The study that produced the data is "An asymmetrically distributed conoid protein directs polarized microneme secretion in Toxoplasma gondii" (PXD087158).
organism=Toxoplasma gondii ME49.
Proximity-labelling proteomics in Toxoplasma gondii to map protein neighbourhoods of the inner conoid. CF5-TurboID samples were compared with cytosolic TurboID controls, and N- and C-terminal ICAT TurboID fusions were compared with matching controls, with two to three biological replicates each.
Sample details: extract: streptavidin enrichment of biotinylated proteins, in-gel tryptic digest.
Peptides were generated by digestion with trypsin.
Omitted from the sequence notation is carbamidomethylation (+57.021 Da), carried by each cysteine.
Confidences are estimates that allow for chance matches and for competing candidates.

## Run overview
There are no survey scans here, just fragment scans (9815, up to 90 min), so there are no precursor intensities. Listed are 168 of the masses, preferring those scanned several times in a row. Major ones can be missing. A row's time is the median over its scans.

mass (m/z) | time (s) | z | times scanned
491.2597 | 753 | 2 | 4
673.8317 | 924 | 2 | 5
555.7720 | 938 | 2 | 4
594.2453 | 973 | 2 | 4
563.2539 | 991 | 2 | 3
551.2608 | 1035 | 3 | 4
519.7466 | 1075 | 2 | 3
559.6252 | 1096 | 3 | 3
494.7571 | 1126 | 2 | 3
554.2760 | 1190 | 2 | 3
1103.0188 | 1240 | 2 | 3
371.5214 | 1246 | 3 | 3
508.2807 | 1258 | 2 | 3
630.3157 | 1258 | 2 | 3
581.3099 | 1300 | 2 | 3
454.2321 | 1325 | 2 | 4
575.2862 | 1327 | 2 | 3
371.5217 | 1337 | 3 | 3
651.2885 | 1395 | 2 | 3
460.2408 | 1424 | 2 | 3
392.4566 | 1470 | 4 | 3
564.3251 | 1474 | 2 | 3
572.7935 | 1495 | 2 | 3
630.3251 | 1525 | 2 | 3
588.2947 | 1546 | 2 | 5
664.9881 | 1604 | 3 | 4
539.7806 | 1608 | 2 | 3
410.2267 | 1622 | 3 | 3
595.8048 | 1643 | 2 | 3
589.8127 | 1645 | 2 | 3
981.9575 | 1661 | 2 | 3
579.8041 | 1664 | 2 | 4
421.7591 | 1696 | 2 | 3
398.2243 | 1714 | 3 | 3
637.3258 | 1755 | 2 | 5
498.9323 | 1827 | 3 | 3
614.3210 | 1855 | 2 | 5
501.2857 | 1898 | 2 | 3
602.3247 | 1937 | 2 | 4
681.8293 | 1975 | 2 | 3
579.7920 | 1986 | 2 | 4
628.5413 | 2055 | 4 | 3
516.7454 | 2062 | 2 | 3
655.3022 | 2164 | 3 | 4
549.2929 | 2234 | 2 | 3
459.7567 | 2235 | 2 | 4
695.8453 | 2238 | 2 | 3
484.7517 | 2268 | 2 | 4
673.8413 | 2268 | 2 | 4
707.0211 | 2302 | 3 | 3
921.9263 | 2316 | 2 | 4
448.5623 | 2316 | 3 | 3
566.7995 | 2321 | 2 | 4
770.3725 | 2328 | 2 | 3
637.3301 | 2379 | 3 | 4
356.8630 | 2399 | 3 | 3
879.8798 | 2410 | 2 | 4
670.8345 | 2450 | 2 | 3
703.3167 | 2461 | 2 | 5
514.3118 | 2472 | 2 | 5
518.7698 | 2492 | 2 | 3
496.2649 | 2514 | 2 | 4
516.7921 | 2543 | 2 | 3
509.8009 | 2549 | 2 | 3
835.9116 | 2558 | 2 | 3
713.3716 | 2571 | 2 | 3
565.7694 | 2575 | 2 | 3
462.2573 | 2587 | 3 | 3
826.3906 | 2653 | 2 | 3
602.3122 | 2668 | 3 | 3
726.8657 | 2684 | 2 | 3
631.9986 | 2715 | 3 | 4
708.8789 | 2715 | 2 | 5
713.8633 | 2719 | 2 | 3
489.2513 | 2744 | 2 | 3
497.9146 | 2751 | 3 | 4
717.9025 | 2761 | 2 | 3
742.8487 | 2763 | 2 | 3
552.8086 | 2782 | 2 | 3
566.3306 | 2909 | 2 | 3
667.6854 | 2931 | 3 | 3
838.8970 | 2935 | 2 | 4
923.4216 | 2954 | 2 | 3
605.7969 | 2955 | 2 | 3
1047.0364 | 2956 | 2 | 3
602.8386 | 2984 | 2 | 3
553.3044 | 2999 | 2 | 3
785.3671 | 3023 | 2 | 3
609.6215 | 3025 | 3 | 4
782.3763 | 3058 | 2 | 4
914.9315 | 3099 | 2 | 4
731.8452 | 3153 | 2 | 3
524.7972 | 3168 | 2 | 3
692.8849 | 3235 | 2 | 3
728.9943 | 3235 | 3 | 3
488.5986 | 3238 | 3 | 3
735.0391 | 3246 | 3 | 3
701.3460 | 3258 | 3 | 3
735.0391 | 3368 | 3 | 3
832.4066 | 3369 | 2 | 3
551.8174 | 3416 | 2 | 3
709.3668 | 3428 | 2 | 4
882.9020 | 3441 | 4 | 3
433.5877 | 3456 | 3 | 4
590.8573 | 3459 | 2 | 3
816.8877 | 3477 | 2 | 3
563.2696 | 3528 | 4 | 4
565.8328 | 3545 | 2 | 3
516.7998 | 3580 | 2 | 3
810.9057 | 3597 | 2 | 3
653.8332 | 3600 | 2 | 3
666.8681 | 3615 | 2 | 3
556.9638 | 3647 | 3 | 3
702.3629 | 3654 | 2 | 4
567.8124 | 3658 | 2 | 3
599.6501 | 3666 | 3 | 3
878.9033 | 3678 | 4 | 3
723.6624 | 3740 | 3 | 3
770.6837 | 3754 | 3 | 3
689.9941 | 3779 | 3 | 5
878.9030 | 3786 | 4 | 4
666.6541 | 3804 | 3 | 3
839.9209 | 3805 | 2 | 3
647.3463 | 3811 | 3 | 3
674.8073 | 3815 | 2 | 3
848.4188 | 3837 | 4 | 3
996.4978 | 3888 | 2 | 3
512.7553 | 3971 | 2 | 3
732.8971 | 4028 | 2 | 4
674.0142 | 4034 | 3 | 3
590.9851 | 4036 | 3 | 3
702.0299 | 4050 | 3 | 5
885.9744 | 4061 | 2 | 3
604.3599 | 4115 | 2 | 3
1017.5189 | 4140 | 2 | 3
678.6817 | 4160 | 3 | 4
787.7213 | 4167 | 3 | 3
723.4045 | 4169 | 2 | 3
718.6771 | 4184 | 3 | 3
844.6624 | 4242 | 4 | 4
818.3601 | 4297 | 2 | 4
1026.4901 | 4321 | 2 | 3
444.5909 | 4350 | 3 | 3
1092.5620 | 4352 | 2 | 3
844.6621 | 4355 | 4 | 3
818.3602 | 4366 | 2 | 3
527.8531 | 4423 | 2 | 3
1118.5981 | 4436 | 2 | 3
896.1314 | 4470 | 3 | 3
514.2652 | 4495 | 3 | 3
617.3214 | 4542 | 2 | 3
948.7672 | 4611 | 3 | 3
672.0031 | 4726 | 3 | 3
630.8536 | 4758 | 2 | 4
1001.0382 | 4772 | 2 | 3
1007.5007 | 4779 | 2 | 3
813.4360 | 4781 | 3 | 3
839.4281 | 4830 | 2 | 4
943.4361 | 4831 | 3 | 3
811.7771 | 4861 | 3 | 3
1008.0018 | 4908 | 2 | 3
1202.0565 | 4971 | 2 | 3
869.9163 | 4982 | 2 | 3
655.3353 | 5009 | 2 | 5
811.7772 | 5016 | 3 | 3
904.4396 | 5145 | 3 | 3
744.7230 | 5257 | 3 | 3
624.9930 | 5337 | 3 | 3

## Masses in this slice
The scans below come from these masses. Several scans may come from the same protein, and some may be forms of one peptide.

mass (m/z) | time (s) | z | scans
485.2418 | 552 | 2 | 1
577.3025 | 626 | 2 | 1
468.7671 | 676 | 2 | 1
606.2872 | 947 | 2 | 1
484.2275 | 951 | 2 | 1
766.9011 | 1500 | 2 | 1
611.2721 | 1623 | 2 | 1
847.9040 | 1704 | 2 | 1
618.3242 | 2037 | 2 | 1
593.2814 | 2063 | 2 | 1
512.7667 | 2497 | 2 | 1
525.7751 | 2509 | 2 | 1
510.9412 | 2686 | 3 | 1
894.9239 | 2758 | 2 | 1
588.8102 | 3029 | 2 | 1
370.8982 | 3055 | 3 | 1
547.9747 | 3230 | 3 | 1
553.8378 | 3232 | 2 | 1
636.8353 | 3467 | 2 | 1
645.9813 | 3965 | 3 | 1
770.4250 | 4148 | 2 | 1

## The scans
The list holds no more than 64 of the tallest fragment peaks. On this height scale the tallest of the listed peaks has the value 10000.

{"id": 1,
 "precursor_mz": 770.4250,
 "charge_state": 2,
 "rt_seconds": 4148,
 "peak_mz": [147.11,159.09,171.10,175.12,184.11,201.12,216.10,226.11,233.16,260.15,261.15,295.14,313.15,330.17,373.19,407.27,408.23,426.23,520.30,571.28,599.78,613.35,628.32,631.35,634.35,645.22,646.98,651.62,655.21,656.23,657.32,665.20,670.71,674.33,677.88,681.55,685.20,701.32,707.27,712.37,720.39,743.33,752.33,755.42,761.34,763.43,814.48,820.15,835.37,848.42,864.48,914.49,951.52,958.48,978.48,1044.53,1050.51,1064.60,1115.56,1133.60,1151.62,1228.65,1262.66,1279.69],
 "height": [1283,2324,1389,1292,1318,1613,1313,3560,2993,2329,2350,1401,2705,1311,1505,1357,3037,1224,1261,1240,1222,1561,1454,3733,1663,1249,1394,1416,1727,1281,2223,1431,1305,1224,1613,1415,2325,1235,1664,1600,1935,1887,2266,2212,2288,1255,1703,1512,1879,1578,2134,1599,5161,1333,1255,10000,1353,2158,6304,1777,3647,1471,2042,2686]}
Ions assigned:
mz,ion
147.11,y_1 +K
407.27,y_3 +FL
763.43,y_6 +NEL
864.48,y_7 +T
951.52,y_8 +S
1064.60,y_9 +L
1151.62,y_10 +S
1279.69,y_11 +Q
631.35,y_11-H2O^2
1115.56,b_10-H2O
233.16,a_2
Best match: FLQSLSTNELFLK
Conf.: 99%

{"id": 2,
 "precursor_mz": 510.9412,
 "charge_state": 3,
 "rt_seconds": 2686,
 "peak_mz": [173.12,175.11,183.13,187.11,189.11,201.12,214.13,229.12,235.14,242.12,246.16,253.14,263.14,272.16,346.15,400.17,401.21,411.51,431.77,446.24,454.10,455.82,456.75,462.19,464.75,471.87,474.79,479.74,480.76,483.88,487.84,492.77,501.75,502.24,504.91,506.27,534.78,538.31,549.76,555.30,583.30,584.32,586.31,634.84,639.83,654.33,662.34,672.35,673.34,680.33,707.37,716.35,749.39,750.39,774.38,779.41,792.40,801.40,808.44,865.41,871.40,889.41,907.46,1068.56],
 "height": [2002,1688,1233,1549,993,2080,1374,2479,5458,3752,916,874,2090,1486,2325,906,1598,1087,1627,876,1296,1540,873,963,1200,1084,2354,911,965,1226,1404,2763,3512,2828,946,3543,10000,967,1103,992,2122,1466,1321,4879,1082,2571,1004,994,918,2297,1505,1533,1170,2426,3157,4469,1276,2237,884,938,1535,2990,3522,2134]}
Ions assigned:
mz,ion
246.16,y_2 +AR
446.24,y_4 +AE
583.30,y_5 +H
654.33,y_6 +A
801.40,y_7 +F
506.27,y_9^2 +PL
1068.56,y_10 +G
534.78,y_10^2
584.32,y_11^2 +V
634.84,y_12^2 +T
263.14,b_2 +VY
707.37,y_13-H2O^2
235.14,a_2
Best match: VYTVGPLFAHAEAR
Conf.: 99%

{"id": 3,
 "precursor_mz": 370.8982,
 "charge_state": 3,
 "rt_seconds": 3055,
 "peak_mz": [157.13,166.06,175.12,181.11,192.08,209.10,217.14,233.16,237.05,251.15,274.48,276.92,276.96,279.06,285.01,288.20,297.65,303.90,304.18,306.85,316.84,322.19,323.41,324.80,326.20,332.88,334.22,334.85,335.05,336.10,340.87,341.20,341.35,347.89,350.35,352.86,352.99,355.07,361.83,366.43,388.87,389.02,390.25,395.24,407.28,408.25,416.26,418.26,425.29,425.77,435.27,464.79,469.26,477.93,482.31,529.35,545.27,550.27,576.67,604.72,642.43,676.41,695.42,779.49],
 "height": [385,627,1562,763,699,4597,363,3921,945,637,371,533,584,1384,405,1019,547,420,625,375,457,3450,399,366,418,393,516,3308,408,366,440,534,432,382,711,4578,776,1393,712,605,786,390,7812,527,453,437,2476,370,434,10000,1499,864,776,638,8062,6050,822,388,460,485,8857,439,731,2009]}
Ions assigned:
mz,ion
175.12,y_1 +R
288.20,y_2 +L
416.26,y_3 +Q
529.35,y_4 +L
642.43,y_5 +L
779.49,y_6 +H
390.25,y_6^2
425.77,y_7^2 +A
482.31,y_8^2 +L
469.26,b_4
695.42,b_6 +LL
233.16,a_2
181.11,int(AH-CO)
209.10,int(AH)
251.15,int(HL)
322.19,int(LAH)
435.27,int(LAHL)
Best match: FLAHLLQLR
Conf.: 99%

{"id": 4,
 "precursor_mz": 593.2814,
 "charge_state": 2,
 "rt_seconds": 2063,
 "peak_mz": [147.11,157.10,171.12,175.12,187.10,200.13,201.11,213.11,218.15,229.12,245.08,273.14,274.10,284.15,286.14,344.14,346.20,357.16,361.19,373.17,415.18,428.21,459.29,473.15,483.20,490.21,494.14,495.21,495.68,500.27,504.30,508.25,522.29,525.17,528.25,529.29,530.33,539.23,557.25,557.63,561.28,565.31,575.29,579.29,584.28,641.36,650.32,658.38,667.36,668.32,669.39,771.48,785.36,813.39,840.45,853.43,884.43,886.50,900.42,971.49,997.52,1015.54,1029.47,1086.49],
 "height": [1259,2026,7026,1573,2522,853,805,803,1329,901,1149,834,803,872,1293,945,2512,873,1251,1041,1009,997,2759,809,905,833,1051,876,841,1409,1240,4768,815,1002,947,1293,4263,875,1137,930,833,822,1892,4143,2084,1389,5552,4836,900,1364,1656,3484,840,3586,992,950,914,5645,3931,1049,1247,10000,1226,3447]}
Ions assigned:
mz,ion
175.12,y_1 +R
361.19,y_3 +AD
508.25,y_4 +F
579.29,y_5 +A
650.32,y_6 +A
813.39,y_7 +Y
900.42,y_8 +S
1029.47,y_9 +E
1086.49,y_10 +G
286.14,b_3 +VGE
373.17,b_4 +S
561.28,y_5-H2O
584.28,parent-H2O^2
274.10,int(GES)
Best match: VGESYAAFADR
Conf.: 99%
Looks chimeric with: AVEDLQALQAK [z=2] - y_1 147.11, b_4 415.18, y_4 459.29, y_5 530.33, y_6 658.38, y_7 771.48, b_8 840.45, y_8 886.50, y_9 1015.54

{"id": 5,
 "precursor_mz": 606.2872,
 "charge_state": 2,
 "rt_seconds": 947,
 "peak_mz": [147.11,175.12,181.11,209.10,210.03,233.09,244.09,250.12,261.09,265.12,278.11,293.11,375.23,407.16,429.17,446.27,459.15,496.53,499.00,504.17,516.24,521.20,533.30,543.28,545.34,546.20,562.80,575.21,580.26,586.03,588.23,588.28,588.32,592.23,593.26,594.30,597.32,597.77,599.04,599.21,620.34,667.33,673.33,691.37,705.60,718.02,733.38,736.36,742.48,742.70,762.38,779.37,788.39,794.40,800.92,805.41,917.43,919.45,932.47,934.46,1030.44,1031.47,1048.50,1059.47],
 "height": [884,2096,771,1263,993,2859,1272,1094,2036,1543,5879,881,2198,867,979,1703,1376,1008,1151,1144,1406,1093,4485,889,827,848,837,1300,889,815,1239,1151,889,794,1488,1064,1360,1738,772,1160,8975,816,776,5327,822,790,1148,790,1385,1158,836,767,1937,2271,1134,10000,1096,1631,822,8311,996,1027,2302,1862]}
Ions assigned:
mz,ion
175.12,y_1 +R
375.23,y_3 +SL
446.27,y_4 +A
533.30,y_5 +S
620.34,y_6 +S
691.37,y_7 +A
805.41,y_8 +N
934.46,y_9 +E
1048.50,y_10 +N
278.11,b_2 +YN
407.16,b_3 +E
521.20,b_4 +N
592.23,b_5 +A
788.39,y_8-NH3
917.43,y_9-NH3
1031.47,y_10-NH3
516.24,y_10-NH3^2
261.09,b_2-NH3
504.17,b_4-NH3
575.21,b_5-NH3
250.12,a_2
597.77,parent-NH3^2
244.09,int(NE)
429.17,int(NENA)
Best match: YNENASSASLR
Conf.: 99%

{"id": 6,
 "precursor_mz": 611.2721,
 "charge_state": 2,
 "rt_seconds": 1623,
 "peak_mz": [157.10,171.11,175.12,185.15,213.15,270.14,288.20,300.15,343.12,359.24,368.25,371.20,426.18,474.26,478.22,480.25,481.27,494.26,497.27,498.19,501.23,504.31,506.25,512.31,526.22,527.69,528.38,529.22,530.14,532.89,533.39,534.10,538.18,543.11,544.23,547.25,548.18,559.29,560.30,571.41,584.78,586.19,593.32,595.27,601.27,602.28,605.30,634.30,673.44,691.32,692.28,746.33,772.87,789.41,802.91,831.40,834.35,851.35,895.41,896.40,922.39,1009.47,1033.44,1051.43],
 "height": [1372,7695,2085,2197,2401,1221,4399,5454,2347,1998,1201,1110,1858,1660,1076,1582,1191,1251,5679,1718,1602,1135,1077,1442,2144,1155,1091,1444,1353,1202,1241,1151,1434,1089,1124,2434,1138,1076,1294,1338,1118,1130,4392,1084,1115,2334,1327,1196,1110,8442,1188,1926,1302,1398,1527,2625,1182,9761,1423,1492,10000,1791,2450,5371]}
Ions assigned:
mz,ion
175.12,y_1 +R
288.20,y_2 +L
359.24,y_3 +A
474.26,y_4 +D
634.30,y_5 +C
691.32,y_6 +G
851.35,y_7 +C
426.18,y_7^2
922.39,y_8 +A
1051.43,y_9 +E
526.22,y_9^2
171.11,b_2 +GI
300.15,b_3 +E
371.20,b_4 +A
1033.44,y_9-H2O
Best match: GIEACGCDALR
Conf.: 99%

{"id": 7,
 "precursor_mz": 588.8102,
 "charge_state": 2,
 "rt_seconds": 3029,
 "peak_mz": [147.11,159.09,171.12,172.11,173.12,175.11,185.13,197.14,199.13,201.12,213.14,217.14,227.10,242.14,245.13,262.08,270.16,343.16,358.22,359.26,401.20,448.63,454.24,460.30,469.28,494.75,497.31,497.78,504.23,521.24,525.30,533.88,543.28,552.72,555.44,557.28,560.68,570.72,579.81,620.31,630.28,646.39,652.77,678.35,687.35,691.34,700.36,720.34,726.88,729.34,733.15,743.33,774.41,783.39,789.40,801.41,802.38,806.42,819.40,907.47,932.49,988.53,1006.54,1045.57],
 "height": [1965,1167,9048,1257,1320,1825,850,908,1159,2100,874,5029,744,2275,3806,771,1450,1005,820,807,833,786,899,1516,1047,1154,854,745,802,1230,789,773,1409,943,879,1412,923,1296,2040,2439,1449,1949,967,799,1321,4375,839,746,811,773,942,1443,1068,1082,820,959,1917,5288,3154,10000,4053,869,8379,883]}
Ions assigned:
mz,ion
147.11,y_1 +K
521.24,y_4 +ENM
620.31,y_5 +V
691.34,y_6 +A
819.40,y_7 +Q
932.49,y_8 +L
1045.57,y_9 +L
245.13,b_2 +ML
358.22,b_3 +L
802.38,y_7-NH3
401.20,y_7-H2O^2
217.14,a_2
579.81,parent-H2O^2
343.16,int(VEN)
Best match: MLLQAVENMK
Conf.: 99%
Looks chimeric with: AVVTCWTVLK [z=2] - y_5 646.39, y_6 806.42, y_7 907.47, y_8 1006.54

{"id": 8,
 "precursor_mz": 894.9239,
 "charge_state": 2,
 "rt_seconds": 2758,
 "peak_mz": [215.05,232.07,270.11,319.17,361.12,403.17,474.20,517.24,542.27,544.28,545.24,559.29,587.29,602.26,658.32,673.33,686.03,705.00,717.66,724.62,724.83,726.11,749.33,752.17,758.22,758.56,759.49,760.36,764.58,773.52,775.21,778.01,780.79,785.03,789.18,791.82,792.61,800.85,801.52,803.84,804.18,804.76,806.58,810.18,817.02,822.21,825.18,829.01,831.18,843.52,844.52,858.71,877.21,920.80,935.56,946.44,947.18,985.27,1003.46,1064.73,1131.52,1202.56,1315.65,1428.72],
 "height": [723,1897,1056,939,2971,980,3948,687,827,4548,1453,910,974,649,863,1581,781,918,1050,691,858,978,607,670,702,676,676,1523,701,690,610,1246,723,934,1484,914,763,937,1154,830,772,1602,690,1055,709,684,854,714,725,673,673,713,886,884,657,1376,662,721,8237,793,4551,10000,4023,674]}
Ions assigned:
mz,ion
319.17,y_3 +GSR
544.28,y_5 +PQ
673.33,y_6 +E
760.36,y_7 +S
946.44,y_8 +W
1003.46,y_9 +G
1131.52,y_10 +Q
1202.56,y_11 +A
1315.65,y_12 +I
1428.72,y_13 +L
232.07,b_2 +AC
361.12,b_3 +E
474.20,b_4 +L
587.29,b_5 +I
658.32,b_6 +A
559.29,a_5
403.17,int(CEL)
Best match: ACELIAQGWSEPQGSR
Conf.: 99%

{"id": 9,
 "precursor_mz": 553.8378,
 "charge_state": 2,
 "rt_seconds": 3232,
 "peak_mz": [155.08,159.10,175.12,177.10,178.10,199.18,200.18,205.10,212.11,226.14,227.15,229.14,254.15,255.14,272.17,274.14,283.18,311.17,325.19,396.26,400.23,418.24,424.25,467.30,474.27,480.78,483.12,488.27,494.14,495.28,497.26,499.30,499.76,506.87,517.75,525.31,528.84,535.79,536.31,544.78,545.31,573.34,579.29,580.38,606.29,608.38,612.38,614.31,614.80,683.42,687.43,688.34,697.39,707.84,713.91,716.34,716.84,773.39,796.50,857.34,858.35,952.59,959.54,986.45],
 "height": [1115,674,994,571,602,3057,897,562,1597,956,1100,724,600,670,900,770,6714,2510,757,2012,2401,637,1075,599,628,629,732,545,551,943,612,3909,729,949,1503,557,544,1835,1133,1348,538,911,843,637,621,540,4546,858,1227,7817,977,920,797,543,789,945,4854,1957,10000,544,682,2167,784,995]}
Ions assigned:
mz,ion
175.12,y_1 +R
272.17,y_2 +P
400.23,y_4 +GA
499.30,y_5 +V
612.38,y_6 +L
683.42,y_7 +A
796.50,y_8 +L
952.59,y_10 +GV
155.08,b_2 +GP
212.11,b_3 +G
311.17,b_4 +V
424.25,b_5 +L
495.28,b_6 +A
608.38,b_7 +L
283.18,a_4
396.26,a_5
467.30,a_6
580.38,a_7
254.15,int(PGV)
325.19,int(VGAP)
Best match: GPGVLALVGAPR
Conf.: 99%

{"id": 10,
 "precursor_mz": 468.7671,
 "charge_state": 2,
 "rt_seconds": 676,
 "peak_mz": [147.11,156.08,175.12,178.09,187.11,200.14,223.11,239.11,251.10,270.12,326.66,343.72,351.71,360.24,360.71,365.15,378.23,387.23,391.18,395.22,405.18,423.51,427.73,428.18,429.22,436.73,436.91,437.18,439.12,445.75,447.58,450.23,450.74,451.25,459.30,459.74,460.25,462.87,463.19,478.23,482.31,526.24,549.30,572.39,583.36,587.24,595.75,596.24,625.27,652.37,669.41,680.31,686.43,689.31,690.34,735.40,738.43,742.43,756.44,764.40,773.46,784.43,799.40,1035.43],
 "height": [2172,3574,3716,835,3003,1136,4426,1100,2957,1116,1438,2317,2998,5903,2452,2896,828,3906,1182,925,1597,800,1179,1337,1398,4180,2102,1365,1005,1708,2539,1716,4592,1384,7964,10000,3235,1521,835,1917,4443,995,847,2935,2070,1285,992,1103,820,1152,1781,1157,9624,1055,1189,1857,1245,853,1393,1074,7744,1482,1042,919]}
Ions assigned:
mz,ion
175.12,y_1 +R
360.24,y_3 +GK
459.30,y_4 +V
572.39,y_5 +L
686.43,y_6 +N
343.72,y_6^2
773.46,y_7 +S
387.23,y_7^2
251.10,b_2 +YS
365.15,b_3 +N
478.23,b_4 +L
669.41,y_6-NH3
756.44,y_7-NH3
378.23,y_7-H2O^2
223.11,a_2
450.23,a_4
460.25,parent-NH3^2
Best match: YSNLVGKR
Conf.: 99%

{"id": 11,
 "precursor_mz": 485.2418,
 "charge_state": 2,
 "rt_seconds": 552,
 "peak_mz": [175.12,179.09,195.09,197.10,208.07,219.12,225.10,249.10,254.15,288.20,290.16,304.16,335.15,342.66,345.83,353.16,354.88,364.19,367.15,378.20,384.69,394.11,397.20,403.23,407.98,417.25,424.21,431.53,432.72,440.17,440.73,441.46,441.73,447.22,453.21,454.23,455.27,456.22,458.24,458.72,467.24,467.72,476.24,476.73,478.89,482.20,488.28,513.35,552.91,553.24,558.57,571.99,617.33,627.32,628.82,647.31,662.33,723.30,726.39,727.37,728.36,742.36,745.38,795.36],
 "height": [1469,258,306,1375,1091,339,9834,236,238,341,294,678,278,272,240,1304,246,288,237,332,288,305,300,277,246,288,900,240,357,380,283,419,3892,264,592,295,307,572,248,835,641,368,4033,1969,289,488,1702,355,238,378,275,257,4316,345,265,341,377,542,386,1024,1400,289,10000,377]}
Ions assigned:
mz,ion
175.12,y_1 +R
304.16,y_2 +E
417.25,y_3 +L
488.28,y_4 +A
617.33,y_5 +E
745.38,y_6 +Q
441.73,y_7^2 +H
225.10,b_2 +SH
353.16,b_3 +Q
482.20,b_4 +E
553.24,b_5 +A
795.36,b_7 +LE
727.37,y_6-H2O
728.36,y_6-NH3
364.19,y_6-H2O^2
432.72,y_7-H2O^2
335.15,b_3-H2O
197.10,a_2
476.24,parent-H2O^2
476.73,parent-NH3^2
Best match: SHQEALER
Conf.: 99%

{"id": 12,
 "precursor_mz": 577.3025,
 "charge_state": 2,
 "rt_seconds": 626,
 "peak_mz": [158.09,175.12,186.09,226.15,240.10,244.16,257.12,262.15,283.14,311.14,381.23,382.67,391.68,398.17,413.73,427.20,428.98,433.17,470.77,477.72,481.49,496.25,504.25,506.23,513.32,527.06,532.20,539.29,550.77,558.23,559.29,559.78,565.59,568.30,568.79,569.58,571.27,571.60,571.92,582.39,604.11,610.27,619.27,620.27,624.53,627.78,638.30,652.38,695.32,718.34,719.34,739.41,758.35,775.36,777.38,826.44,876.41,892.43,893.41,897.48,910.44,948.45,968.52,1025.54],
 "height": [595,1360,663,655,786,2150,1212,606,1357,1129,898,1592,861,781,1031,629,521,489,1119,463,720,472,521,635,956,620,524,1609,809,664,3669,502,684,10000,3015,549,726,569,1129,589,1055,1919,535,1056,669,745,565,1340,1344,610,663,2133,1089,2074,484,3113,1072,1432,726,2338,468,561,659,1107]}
Ions assigned:
mz,ion
244.16,y_2 +PK
381.23,y_3 +H
539.29,y_5 +SA
652.38,y_6 +L
739.41,y_7 +S
826.44,y_8 +S
413.73,y_8^2
897.48,y_9 +A
968.52,y_10 +A
1025.54,y_11 +G
186.09,b_2 +QG
257.12,b_3 +A
910.44,b_10
504.25,b_11^2 +P
226.15,y_2-H2O
240.10,b_3-NH3
311.14,b_4-NH3
398.17,b_5-NH3
892.43,b_10-H2O
893.41,b_10-NH3
158.09,a_2
568.30,parent-H2O^2
568.79,parent-NH3^2
Best match: QGAASSLSAHPK
Conf.: 99%

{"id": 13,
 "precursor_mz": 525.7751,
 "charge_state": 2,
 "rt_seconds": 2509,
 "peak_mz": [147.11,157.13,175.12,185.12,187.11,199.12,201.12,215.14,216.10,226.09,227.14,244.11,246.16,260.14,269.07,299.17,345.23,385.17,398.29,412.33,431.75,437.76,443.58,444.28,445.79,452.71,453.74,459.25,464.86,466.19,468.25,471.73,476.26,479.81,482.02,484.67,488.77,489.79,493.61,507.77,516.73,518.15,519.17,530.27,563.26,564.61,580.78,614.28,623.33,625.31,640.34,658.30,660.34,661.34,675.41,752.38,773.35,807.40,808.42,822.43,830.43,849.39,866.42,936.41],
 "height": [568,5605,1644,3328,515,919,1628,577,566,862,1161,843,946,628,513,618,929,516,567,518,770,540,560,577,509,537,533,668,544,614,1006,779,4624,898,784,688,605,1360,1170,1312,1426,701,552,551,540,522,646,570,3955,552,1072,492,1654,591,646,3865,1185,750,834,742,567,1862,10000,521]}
Ions assigned:
mz,ion
175.12,y_1 +R
246.16,y_2 +A
345.23,y_3 +V
623.33,y_5 +FM
752.38,y_6 +E
866.42,y_7 +N
299.17,b_3 +ALN
849.39,y_7-NH3
157.13,a_2
Best match: ALNEFMVAR
Conf.: 99%

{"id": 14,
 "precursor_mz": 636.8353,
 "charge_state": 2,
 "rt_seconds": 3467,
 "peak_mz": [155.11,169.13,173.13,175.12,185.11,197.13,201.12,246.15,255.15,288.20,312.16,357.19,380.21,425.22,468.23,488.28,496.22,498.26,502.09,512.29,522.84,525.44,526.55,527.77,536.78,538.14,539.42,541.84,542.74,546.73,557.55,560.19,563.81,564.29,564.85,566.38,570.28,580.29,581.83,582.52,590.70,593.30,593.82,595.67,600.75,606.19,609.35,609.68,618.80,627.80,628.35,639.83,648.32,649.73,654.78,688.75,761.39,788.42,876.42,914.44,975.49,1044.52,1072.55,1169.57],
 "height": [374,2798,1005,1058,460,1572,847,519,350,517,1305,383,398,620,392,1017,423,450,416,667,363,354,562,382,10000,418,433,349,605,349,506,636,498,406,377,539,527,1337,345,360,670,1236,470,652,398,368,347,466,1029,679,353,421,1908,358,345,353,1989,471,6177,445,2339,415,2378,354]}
Ions assigned:
mz,ion
175.12,y_1 +R
246.15,y_2 +A
488.28,y_4 +EL
648.32,y_5 +C
761.39,y_6 +L
876.42,y_7 +D
975.49,y_8 +V
1072.55,y_9 +P
536.78,y_9^2
580.29,y_10^2 +S
201.12,b_2 +LS
914.44,b_8
527.77,y_9-H2O^2
173.13,a_2
169.13,int(PV-CO)
197.13,int(PV)
312.16,int(PVD)
Best match: LSPVDLCELAR
Conf.: 99%

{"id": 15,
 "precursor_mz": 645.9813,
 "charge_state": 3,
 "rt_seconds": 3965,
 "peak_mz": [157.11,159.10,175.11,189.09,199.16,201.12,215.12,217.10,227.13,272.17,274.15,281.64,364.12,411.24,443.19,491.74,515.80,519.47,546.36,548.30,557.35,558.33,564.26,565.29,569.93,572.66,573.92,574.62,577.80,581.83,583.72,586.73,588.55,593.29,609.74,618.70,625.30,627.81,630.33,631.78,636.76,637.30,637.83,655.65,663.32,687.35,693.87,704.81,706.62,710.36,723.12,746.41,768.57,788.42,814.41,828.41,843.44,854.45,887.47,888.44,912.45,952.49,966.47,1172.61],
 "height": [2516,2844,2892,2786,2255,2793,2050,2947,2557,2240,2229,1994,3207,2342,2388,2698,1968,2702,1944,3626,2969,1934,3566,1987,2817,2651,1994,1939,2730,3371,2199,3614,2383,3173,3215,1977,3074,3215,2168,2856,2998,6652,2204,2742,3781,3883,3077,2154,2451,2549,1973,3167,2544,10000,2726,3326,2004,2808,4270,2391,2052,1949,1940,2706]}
Ions assigned:
mz,ion
411.24,y_3 +HVR
687.35,y_5 +FE
887.47,y_7 +VT
1172.61,y_10 +GDI
693.87,y_12^2 +LT
364.12,b_3 +SEM(ox)
157.11,y_1-H2O
577.80,y_10-H2O^2
189.09,a_2
Best match: SEM(ox)WLTGDIVTFEHVR
Conf.: 90%

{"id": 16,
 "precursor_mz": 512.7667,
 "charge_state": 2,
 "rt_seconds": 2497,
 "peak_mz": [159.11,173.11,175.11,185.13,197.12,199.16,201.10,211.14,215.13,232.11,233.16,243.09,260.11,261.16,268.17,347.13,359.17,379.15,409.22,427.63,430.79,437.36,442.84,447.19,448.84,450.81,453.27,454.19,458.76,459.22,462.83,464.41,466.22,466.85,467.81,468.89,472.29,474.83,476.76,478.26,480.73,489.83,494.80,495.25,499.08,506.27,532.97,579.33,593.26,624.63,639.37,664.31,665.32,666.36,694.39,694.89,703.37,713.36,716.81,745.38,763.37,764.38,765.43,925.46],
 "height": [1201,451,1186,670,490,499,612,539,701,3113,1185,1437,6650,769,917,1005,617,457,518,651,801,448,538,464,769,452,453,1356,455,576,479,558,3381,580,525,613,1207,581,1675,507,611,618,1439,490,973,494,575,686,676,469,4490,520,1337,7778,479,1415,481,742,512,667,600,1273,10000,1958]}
Ions assigned:
mz,ion
409.22,y_3 +FSR
579.33,y_5 +LG
666.36,y_6 +S
765.43,y_7 +V
925.46,y_8 +C
260.11,b_2 +VC
359.17,b_3 +V
232.11,a_2
Best match: VCVSLGFSR
Conf.: 99%

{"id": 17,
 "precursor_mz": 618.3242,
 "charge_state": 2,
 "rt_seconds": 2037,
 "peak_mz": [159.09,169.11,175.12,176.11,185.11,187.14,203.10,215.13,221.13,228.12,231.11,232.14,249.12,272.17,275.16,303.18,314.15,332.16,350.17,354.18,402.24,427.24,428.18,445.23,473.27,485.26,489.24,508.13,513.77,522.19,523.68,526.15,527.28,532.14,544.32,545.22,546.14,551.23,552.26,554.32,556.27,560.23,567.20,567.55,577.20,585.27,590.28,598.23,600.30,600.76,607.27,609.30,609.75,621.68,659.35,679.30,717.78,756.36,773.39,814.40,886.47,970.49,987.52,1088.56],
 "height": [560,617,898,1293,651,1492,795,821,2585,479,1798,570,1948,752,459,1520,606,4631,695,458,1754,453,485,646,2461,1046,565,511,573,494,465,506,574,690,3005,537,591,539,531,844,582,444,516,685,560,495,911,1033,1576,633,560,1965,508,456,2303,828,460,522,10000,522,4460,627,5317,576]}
Ions assigned:
mz,ion
175.12,y_1 +R
232.14,y_2 +G
303.18,y_3 +A
402.24,y_4 +V
544.32,y_6 +AA
659.35,y_7 +D
773.39,y_8 +N
886.47,y_9 +L
987.52,y_10 +T
1088.56,y_11 +T
249.12,b_2 +FT
350.17,b_3 +T
756.36,y_8-NH3
970.49,y_10-NH3
485.26,y_10-H2O^2
231.11,b_2-H2O
332.16,b_3-H2O
221.13,a_2
Best match: FTTLNDAAVAGR
Conf.: 99%

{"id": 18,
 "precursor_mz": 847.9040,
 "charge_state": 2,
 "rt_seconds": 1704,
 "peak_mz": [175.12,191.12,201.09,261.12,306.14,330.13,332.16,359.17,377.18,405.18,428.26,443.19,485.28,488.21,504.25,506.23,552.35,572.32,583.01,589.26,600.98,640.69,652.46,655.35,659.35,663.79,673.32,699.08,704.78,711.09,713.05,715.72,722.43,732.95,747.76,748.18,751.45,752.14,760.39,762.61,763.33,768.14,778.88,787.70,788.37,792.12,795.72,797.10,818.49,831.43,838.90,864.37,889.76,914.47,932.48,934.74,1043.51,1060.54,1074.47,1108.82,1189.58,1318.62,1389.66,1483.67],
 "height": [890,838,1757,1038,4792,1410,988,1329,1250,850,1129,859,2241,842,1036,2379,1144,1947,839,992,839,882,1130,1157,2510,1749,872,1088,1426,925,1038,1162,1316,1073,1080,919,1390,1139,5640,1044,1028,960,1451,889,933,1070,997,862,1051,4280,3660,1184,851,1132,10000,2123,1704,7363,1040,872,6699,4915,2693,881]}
Ions assigned:
mz,ion
175.12,y_1 +R
428.26,y_4 +PGV
485.28,y_5 +G
572.32,y_6 +S
659.35,y_7 +S
760.39,y_8 +T
831.43,y_9 +A
932.48,y_10 +T
1060.54,y_11 +Q
1189.58,y_12 +E
1318.62,y_13 +E
1389.66,y_14 +A
306.14,b_3 +TGF
377.18,b_4 +A
506.23,b_5 +E
763.33,b_7 +EQ
864.37,b_8 +T
914.47,y_10-H2O
1043.51,y_11-NH3
788.37,y_16-H2O^2
359.17,b_4-H2O
488.21,b_5-H2O
838.90,parent-H2O^2
201.09,int(AE)
330.13,int(AEE)
405.18,int(GFAE)
Best match: TGFAEEQTATSSGPGVR
Conf.: 99%

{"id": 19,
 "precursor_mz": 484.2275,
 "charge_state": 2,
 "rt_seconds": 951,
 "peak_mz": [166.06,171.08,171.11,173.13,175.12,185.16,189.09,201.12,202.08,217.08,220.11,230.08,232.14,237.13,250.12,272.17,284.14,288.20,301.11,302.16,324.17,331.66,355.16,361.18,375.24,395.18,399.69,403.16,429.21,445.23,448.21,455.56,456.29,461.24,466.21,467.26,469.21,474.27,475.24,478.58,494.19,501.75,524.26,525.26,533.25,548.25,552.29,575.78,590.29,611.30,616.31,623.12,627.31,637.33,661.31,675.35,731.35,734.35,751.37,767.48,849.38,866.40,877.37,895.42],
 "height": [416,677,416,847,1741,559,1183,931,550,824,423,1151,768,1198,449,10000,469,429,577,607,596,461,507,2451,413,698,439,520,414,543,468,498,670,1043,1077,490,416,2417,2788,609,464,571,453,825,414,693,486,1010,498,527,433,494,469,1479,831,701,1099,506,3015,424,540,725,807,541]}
Ions assigned:
mz,ion
175.12,y_1 +R
232.14,y_2 +G
361.18,y_3 +E
474.27,y_4 +I
637.33,y_5 +Y
751.37,y_6 +N
866.40,y_7 +D
217.08,b_2 +TD
494.19,b_4 +NY
734.35,y_6-NH3
849.38,y_7-NH3
189.09,a_2
Best match: TDNYIEGR
Conf.: 99%

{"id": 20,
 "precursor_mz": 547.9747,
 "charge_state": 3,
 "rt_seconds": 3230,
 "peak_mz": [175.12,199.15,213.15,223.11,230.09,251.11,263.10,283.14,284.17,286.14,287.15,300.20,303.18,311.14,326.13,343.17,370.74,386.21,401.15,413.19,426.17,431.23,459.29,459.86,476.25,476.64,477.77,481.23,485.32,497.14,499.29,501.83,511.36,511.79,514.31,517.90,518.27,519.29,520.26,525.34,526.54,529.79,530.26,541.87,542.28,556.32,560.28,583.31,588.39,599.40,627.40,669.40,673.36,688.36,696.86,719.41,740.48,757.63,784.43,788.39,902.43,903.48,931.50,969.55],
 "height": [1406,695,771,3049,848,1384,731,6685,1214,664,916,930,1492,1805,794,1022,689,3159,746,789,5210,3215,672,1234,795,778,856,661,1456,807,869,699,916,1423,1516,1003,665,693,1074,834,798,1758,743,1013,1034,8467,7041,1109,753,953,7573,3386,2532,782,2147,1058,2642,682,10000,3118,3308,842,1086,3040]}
Ions assigned:
mz,ion
175.12,y_1 +R
303.18,y_2 +Q
431.23,y_3 +Q
560.28,y_4 +E
673.36,y_5 +L
788.39,y_6 +D
902.43,y_7 +N
514.31,b_4
627.40,b_5 +L
740.48,b_6 +L
370.74,b_6^2
969.55,b_8 +ND
599.40,a_5
Best match: FRPILLNDLEQQR
Conf.: 99%

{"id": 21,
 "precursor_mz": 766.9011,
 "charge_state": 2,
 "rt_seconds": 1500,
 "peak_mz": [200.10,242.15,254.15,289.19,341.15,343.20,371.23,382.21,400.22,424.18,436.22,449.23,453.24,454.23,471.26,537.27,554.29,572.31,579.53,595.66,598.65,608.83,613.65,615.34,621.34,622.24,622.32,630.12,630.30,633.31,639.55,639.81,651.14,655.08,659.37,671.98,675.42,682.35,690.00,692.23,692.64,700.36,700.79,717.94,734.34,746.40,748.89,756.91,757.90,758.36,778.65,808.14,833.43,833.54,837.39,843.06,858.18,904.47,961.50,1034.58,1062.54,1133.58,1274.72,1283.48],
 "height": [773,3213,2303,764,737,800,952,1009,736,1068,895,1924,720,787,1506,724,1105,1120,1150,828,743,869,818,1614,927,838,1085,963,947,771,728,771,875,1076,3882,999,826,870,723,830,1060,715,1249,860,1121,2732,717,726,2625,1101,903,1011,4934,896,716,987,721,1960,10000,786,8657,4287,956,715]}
Ions assigned:
mz,ion
449.23,y_4
659.37,y_6 +PI
746.40,y_7 +S
833.43,y_8 +S
904.47,y_9 +A
961.50,y_10 +G
1062.54,y_11 +T
1133.58,y_12 +A
400.22,b_4
471.26,b_5 +A
572.31,b_6 +T
700.36,b_8 +GA
622.32,y_13-H2O^2
254.15,b_3-H2O
382.21,b_4-H2O
453.24,b_5-H2O
454.23,b_5-NH3
554.29,b_6-H2O
682.35,b_8-H2O
757.90,parent-H2O^2
200.10,int(QA)
242.15,int(LQ)
343.20,int(TLQ)
Best match: GTLQATGASSPISSQK
Conf.: 99%

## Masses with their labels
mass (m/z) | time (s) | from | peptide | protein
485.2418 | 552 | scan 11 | SHQEALER | valine--tRNA ligase (S8FAP5)
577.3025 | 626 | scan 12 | QGAASSLSAHPK | Aminotransferase, class V superfamily protein (S8G1L7)
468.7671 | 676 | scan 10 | YSNLVGKR | valine--tRNA ligase (S8FAP5)
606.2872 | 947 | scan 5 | YNENASSASLR | valine--tRNA ligase (S8FAP5)
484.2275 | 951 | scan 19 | TDNYIEGR | AMP deaminase (S8F041)
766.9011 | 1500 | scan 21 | GTLQATGASSPISSQK | MIR domain-containing protein (S8GFY7)
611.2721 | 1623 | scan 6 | GIEACGCDALR | valine--tRNA ligase (S8FAP5)
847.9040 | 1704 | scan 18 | TGFAEEQTATSSGPGVR | Aminotransferase, class V superfamily protein (S8G1L7)
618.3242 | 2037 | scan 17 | FTTLNDAAVAGR | Aminotransferase, class V superfamily protein (S8G1L7)
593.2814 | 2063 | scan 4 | VGESYAAFADR | Aminotransferase, class V superfamily protein (S8G1L7)
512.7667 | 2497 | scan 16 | VCVSLGFSR | Aminotransferase, class V superfamily protein (S8G1L7)
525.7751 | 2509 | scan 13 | ALNEFMVAR | AMP deaminase (S8F041)
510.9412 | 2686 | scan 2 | VYTVGPLFAHAEAR | diphosphoinositol-pentakisphosphate 1-kinase (A0A125YXC7)
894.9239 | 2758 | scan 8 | ACELIAQGWSEPQGSR | Aminotransferase, class V superfamily protein (S8G1L7)
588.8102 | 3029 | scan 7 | MLLQAVENMK | valine--tRNA ligase (S8FAP5)
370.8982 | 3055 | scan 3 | FLAHLLQLR | AMP deaminase (S8F041)
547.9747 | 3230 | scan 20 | FRPILLNDLEQQR | diphosphoinositol-pentakisphosphate 1-kinase (A0A125YXC7)
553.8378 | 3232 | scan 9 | GPGVLALVGAPR | diphosphoinositol-pentakisphosphate 1-kinase (A0A125YXC7)
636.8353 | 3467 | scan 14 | LSPVDLCELAR | AMP deaminase (S8F041)
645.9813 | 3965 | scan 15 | SEM(ox)WLTGDIVTFEHVR | MIR domain-containing protein (S8GFY7)
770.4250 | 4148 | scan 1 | FLQSLSTNELFLK | diphosphoinositol-pentakisphosphate 1-kinase (A0A125YXC7)

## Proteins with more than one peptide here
- Scans 1, 2, 9 and 20: 4 peptides of diphosphoinositol-pentakisphosphate 1-kinase (TGME49_304650, A0A125YXC7). These scans cover residues 99-111, 232-245, 1506-1517 and 1644-1656 of its 2917 residues.
- Scans 3, 13, 14 and 19: 4 peptides of AMP deaminase (TGME49_234280, S8F041). These scans cover residues 210-218, 459-466, 620-628 and 740-750 of its 1163 residues.
- Scans 4, 8, 12, 16, 17 and 18: 6 peptides of Aminotransferase, class V superfamily protein (TGME49_300120, S8G1L7). These scans cover residues 182-192, 451-466, 557-573, 622-630, 659-670 and 797-808 of its 847 residues.
- Scans 5, 6, 7, 10 and 11: 5 peptides of valine--tRNA ligase (TGME49_253290, S8FAP5). These scans cover residues 339-346, 537-544, 692-702, 974-984 and 1092-1101 of its 1106 residues.
- Scans 15 and 21: 2 peptides of MIR domain-containing protein (TGME49_228630, S8GFY7). These scans cover residues 198-213 and 237-252 of its 328 residues.